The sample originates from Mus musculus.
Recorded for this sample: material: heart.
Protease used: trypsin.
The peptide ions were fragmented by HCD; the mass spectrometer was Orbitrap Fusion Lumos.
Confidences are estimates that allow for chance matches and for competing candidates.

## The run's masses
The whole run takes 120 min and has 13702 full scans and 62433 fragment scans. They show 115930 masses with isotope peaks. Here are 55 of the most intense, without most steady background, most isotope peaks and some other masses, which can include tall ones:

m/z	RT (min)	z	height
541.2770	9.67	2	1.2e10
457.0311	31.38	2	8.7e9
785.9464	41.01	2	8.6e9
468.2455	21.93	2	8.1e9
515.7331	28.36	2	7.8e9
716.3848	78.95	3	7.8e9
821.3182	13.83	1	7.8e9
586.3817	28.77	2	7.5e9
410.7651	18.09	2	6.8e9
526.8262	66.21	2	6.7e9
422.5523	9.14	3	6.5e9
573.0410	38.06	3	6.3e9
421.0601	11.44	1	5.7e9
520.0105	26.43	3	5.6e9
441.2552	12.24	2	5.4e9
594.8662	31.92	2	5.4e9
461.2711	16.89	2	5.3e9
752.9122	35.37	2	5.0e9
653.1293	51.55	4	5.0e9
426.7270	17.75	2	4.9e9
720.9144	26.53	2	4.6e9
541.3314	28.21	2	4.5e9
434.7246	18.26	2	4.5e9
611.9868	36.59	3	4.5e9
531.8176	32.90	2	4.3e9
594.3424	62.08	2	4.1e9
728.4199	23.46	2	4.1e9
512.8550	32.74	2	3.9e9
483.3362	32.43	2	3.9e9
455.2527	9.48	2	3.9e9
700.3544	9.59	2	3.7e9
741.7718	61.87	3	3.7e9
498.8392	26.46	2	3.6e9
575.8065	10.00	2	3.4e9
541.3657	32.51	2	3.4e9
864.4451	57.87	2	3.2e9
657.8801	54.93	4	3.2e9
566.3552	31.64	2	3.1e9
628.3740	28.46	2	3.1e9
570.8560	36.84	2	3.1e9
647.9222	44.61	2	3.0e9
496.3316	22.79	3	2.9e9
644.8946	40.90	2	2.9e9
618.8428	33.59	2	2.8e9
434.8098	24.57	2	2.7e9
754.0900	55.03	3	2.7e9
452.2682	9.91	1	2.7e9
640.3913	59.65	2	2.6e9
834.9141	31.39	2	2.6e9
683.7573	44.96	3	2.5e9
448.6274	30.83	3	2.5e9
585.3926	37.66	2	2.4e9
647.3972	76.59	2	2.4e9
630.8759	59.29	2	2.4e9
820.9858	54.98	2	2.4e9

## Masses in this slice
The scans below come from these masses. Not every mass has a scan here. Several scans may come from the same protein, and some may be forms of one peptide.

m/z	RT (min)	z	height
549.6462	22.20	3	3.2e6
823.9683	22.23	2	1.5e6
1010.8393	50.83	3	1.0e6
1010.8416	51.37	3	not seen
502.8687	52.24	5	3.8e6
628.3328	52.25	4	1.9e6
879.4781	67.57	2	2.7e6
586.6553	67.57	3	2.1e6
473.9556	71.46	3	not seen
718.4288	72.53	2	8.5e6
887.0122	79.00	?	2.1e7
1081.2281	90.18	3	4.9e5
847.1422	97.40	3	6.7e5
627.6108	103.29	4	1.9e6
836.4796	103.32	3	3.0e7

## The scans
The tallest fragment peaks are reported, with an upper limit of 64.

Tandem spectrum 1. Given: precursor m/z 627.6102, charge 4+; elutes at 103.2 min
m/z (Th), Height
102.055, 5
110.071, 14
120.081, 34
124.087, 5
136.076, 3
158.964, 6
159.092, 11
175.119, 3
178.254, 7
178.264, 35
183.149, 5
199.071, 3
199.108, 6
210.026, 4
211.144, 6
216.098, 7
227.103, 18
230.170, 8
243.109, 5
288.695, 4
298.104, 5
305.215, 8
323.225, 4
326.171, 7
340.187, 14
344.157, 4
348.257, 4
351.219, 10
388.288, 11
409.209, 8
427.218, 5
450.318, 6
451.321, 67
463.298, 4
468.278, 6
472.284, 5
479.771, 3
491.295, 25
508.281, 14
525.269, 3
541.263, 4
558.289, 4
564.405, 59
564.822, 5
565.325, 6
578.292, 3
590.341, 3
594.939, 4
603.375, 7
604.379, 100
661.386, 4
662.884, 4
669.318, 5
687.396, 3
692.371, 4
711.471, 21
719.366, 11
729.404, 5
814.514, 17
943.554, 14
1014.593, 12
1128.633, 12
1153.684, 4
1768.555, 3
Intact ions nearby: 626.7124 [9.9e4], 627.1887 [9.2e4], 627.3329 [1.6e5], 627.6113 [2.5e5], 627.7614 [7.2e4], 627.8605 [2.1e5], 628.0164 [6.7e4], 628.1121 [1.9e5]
Plausible peptides:
#1 [TMTpro]-WLPLEANPEVTNQFLK[TMTpro] (99%)
Assignments: imm(E) (102.055), imm(F) (120.081), imm(W) (159.092), int LP-CO (183.149), int PE-CO (199.108), int LP (211.144), int TN (216.098), int PE (227.103), int NQ (243.109), whole tag (305.215), int PEV (326.171), int PLE (340.187), int TNQ (344.157), int PEVT (427.218), y1 (451.321), a1 (463.298), b1 (491.295), int PLEAN (525.269), int PEVTN (541.263), y2 (564.405), b2 (604.379), int PEVTNQ (669.318), y3 (711.471), b4 (814.514), b5 (943.554), b6 (1014.593), b7 (1128.633), y7 (1153.684)

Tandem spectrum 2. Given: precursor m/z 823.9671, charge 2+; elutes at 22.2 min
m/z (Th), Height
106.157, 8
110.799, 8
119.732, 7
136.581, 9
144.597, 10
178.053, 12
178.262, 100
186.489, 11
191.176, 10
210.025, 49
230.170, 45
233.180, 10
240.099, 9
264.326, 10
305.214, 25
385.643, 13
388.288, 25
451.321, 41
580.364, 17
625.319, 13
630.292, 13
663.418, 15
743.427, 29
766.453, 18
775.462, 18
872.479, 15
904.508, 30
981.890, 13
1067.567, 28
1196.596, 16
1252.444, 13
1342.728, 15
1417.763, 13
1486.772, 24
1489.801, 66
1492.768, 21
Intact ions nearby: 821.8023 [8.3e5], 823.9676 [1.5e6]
Plausible peptides:
#1 DVQK[TMTpro]EYEK[TMTpro] (99%)
Assignments: whole tag (305.214), y1 (451.321), y2 (580.364), y3 (743.427), y7++ (766.453), b4 (775.462), b5 (904.508), b6 (1067.567)

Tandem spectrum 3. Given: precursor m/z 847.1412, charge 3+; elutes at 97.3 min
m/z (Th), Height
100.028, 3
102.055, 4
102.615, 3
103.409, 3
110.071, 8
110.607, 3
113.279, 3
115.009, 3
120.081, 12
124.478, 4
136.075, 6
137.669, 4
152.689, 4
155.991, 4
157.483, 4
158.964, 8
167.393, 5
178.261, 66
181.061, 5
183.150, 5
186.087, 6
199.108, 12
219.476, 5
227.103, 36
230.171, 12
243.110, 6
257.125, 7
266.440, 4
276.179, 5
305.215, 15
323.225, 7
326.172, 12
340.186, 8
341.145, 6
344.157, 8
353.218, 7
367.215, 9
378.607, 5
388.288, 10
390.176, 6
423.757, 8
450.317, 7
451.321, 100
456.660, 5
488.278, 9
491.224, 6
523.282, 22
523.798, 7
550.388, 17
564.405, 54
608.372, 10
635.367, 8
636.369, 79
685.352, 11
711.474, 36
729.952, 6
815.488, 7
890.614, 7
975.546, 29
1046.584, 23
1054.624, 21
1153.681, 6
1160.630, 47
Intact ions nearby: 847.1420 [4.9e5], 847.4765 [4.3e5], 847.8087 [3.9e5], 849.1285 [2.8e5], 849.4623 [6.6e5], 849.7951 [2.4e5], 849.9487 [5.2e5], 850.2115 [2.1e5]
Relative to scan 1, this peptide measures about 31.99 Da heavier. The peaks in common include that scan's y1, y2 and y3. Shifted by that mass: that scan's b1 to 523.282, b2 to 636.369, b5 to 975.546, b6 to 1046.584, b7 to 1160.630.
Plausible peptides:
#1 [TMTpro]-W[Dioxidation]LPLEANPEVTNQFLK[TMTpro] (90%)
Assignments: imm(E) (102.055), imm(F) (120.081), int AN (186.087), int PE-CO (199.108), int PE (227.103), int NQ (243.110), whole tag (305.215), int PEV (326.172), int PLE (340.186), int NPE (341.145), int TNQ (344.157), int NQF (390.176), y1 (451.321), int TNQF (491.224), b1 (523.282), y2 (564.405), a2 (608.372), b2 (636.369), y3 (711.474), b5 (975.546), b6 (1046.584), y6 (1054.624), b7 (1160.630)

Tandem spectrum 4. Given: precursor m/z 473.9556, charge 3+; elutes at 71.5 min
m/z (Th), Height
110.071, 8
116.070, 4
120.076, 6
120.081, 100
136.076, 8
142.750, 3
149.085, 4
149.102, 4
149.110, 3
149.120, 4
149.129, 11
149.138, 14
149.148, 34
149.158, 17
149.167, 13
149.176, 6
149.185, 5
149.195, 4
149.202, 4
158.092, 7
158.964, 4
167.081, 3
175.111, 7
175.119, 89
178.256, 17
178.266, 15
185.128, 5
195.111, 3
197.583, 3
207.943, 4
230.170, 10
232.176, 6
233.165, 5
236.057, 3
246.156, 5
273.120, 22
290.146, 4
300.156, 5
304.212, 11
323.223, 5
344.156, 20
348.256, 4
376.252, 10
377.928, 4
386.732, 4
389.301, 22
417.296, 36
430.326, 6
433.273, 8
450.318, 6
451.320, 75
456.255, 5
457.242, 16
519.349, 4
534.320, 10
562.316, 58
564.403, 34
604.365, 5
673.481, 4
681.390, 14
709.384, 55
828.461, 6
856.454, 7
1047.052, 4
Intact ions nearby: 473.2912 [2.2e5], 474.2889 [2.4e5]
Plausible peptides:
#1 [TMTpro]-AGEFFLK[TMTpro] (95%)
Assignments: imm(F) (120.081), a1 (348.256), b1 (376.252), b2 (433.273), y1 (451.320), a3 (534.320), b3 (562.316), y2 (564.403), a4 (681.390), b4 (709.384), a5 (828.461), b5 (856.454)

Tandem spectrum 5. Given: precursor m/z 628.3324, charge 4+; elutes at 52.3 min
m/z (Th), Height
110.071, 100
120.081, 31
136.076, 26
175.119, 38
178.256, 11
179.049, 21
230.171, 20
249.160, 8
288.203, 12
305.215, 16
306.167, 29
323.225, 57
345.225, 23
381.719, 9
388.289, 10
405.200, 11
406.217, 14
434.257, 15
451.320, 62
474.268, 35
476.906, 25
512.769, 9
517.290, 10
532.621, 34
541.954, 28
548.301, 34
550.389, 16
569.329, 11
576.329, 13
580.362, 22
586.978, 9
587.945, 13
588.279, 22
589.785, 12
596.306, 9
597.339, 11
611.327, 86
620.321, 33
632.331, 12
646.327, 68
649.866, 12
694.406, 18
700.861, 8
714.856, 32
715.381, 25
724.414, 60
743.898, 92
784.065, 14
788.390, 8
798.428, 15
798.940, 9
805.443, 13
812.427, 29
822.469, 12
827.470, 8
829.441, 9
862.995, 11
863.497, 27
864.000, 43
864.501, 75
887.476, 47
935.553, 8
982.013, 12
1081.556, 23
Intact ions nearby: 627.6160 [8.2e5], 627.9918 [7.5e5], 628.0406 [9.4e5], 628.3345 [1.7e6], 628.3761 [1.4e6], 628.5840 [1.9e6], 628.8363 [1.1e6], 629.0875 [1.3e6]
Plausible peptides:
#1 [TMTpro]-EADSREDAIHFLQNEK[TMTpro] (99%)
Assignments: imm(H) (110.071), imm(F) (120.081), whole tag (305.215), b1 (434.257), y1 (451.320), b10+++ (476.906), y2 (580.362), b8++ (589.785), b3 (620.321), b9++ (646.327), y3 (694.406), b10++ (714.856), b11++ (788.390), y4-NH3 (805.443), y4 (822.469), y5 (935.553)

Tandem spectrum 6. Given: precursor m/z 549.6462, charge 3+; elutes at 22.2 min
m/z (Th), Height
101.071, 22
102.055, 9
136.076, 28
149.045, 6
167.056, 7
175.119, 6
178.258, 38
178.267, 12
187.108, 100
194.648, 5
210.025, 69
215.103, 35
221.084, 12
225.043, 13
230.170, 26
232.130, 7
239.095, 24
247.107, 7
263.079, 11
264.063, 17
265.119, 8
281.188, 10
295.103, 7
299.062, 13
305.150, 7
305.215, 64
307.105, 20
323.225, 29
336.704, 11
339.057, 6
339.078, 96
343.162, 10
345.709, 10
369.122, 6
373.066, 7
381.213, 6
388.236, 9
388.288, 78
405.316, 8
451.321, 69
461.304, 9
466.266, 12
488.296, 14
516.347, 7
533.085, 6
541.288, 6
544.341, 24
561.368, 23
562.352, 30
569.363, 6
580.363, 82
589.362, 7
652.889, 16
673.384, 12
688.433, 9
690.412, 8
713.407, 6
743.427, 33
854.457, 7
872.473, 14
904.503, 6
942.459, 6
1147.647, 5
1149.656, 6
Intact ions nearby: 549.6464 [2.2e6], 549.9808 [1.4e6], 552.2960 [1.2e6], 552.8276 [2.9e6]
The same neutral mass as scan 2, at another charge and at about the same time. Recurring here: that scan's b5, y1, y2 and y3.
Plausible peptides:
#1 DVQK[TMTpro]EYEK[TMTpro] (99%)
Assignments: imm(Q) (101.071), imm(E) (102.055), imm(Y) (136.076), a2 (187.108), b2 (215.103), whole tag (305.215), b3 (343.162), b4++ (388.236), y1 (451.321), y2-H2O (562.352), y2 (580.363), y5++ (652.889), int QK[TMTpro]E (690.412), y3 (743.427), y4-H2O (854.457), y4 (872.473), b5 (904.503)

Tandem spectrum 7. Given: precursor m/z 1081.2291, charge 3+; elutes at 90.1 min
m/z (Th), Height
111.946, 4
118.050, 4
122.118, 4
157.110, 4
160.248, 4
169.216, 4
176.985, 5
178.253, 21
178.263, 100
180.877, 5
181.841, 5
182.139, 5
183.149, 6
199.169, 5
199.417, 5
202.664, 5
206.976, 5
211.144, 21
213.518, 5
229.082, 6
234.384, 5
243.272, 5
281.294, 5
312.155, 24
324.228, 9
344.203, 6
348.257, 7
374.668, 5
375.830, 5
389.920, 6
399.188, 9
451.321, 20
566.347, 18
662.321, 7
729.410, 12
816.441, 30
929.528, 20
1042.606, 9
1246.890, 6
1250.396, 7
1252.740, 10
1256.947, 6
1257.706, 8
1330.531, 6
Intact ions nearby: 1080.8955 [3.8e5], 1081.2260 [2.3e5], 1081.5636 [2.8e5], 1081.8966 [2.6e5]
Plausible peptides: unidentified

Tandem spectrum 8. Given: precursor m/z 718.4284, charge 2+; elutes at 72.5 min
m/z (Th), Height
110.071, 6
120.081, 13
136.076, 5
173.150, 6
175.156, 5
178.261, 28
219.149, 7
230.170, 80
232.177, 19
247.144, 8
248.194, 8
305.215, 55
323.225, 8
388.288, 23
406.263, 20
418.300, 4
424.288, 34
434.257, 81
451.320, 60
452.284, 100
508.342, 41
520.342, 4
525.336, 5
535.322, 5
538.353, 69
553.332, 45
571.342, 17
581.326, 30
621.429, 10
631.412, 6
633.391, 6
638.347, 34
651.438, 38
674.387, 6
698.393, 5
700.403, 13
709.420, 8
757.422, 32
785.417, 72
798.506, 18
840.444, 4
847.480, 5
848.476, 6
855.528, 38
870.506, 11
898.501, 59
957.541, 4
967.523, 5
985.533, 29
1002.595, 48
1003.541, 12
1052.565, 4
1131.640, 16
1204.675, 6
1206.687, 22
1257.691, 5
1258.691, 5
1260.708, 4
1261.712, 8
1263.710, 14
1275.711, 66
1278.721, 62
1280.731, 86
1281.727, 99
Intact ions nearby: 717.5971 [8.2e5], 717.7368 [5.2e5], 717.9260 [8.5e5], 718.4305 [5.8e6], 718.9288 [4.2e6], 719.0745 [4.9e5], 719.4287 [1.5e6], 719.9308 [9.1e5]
Plausible peptides:
#1 [TMTpro]-EFGFLSK[TMTpro] (99%)
Assignments: imm(F) (120.081), whole tag (305.215), a1 (406.263), b1 (434.257), y1 (451.320), y2-H2O (520.342), y2 (538.353), a2 (553.332), b2 (581.326), b3 (638.347), y3 (651.438), parent-H2O++ (709.420), a4 (757.422), b4 (785.417), y4 (798.506), y5 (855.528), a5 (870.506), b5 (898.501), a6 (957.541), b6-H2O (967.523), b6 (985.533), y6 (1002.595)

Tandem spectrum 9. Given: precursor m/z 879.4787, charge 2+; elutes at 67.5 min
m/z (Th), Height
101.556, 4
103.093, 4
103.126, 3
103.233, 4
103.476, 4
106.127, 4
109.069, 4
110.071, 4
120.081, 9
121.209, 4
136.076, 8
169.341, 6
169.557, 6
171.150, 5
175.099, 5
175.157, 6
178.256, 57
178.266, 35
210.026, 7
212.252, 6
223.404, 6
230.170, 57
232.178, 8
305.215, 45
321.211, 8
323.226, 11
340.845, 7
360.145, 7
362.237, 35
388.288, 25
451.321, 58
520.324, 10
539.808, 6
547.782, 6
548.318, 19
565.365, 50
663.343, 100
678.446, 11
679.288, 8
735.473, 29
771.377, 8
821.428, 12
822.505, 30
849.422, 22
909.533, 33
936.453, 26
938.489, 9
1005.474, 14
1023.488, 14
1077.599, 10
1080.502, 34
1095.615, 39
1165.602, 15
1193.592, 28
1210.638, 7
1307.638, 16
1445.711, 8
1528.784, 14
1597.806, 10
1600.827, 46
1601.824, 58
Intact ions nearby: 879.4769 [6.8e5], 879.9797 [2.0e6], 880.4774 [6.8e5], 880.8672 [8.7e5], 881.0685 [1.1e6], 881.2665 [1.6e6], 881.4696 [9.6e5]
Plausible peptides:
#1 [TMTpro]-GWDWSSGINK[TMTpro] (99%)
Assignments: whole tag (305.215), b1 (362.237), y1 (451.321), a2 (520.324), b2 (548.318), y2 (565.365), b3 (663.343), y3 (678.446), y4 (735.473), a4 (821.428), y5 (822.505), b4 (849.422), y6 (909.533), b5 (936.453), b6-H2O (1005.474), b6 (1023.488), y7-H2O (1077.599), b7 (1080.502), y7 (1095.615), a8 (1165.602), b8 (1193.592), y8 (1210.638), b9 (1307.638)

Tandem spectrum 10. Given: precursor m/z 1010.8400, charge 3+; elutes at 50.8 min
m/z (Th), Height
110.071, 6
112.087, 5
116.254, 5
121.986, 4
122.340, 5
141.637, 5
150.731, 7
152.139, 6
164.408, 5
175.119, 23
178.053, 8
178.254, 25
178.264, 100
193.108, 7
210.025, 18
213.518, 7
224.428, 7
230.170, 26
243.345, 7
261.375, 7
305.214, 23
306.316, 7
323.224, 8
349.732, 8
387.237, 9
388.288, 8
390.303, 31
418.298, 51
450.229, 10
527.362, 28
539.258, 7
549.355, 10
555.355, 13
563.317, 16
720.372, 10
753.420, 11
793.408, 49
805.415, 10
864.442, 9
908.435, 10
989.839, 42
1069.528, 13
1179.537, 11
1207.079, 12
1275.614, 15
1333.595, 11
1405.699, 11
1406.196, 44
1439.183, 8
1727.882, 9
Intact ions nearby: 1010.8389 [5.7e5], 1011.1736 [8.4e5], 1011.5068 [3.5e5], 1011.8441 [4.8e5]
Plausible peptides:
#1 [TMTpro]-LHM[Oxidation]DMENLQEEK[TMTpro]DTEISSTR (50%)
#2 [TMTpro]-LHMDM[Oxidation]ENLQEEK[TMTpro]DTEISSTR (40%)
Positional isomers that this scan does not fully resolve.
Assignments (top candidate): imm(H) (110.071), imm(R-NH3) (112.087), y1 (175.119), whole tag (305.214), a1 (390.303), b1 (418.298), y4 (450.229), a2 (527.362), b6++ (539.258), b2 (555.355), y5 (563.317), b4-CH4SO (753.420), y7 (793.408), y8 (908.435)

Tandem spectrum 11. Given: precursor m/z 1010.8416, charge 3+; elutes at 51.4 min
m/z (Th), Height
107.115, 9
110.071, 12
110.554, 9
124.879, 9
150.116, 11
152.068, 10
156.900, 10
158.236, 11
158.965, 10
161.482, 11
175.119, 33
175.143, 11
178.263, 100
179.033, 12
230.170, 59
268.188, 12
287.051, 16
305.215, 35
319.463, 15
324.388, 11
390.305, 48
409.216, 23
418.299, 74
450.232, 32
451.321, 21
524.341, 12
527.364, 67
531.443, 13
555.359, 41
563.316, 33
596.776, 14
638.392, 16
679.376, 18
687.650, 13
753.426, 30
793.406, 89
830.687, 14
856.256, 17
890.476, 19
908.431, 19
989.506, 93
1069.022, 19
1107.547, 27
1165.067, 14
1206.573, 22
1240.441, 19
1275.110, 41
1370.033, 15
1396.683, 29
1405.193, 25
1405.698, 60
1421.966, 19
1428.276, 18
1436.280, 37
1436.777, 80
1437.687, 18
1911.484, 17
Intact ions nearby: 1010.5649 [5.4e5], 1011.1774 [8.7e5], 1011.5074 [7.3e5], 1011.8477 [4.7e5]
Plausible peptides:
#1 [TMTpro]-LHM[Oxidation]DMENLQEEK[TMTpro]DTEISSTR (90%)
Assignments: imm(H) (110.071), y1 (175.119), whole tag (305.215), a1 (390.305), b4++ (409.216), b1 (418.299), y4 (450.232), a2 (527.364), b2 (555.359), y5 (563.316), b3-CH4SO (638.392), b4-CH4SO (753.426), y7 (793.406), y8 (908.431), parent-CH4SO+++ (989.506), y16++ (1107.547), y17++ (1165.067)

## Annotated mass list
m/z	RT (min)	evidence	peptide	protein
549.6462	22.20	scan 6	DVQK[TMTpro]EYEK[TMTpro]	Slmap
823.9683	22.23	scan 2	DVQK[TMTpro]EYEK[TMTpro]	Slmap
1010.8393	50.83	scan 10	[TMTpro]-LHM[Oxidation]DMENLQEEK[TMTpro]DTEISSTR (site uncertain)	Slmap
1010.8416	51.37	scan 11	[TMTpro]-LHM[Oxidation]DMENLQEEK[TMTpro]DTEISSTR	Slmap
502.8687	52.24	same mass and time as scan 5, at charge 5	[TMTpro]-EADSREDAIHFLQNEK[TMTpro]	Golga3
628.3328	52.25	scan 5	[TMTpro]-EADSREDAIHFLQNEK[TMTpro]	Golga3
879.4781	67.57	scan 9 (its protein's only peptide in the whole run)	[TMTpro]-GWDWSSGINK[TMTpro]	Folr2 (rests on one peptide)
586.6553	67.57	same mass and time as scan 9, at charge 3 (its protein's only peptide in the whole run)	[TMTpro]-GWDWSSGINK[TMTpro]	Folr2 (rests on one peptide)
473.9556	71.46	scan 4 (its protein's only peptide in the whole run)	[TMTpro]-AGEFFLK[TMTpro]	Lias (rests on one peptide)
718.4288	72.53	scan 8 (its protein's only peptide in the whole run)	[TMTpro]-EFGFLSK[TMTpro]	Hint3 (rests on one peptide)
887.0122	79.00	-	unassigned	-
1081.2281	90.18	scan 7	unassigned	-
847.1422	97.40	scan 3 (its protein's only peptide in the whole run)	[TMTpro]-W[Dioxidation]LPLEANPEVTNQFLK[TMTpro]	Uchl3 (or a close relative) (rests on one peptide)
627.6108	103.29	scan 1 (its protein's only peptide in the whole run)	[TMTpro]-WLPLEANPEVTNQFLK[TMTpro]	Uchl3 (or a close relative) (rests on one peptide)
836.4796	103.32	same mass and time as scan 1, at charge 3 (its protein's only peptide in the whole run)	[TMTpro]-WLPLEANPEVTNQFLK[TMTpro]	Uchl3 (or a close relative) (rests on one peptide)

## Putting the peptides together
- Scans 2, 6, 10 and 11: 2 peptides of Sarcolemmal membrane-associated protein (Slmap, Q3URD3). These scans cover residues 572-591 and 766-773 of its 845 residues.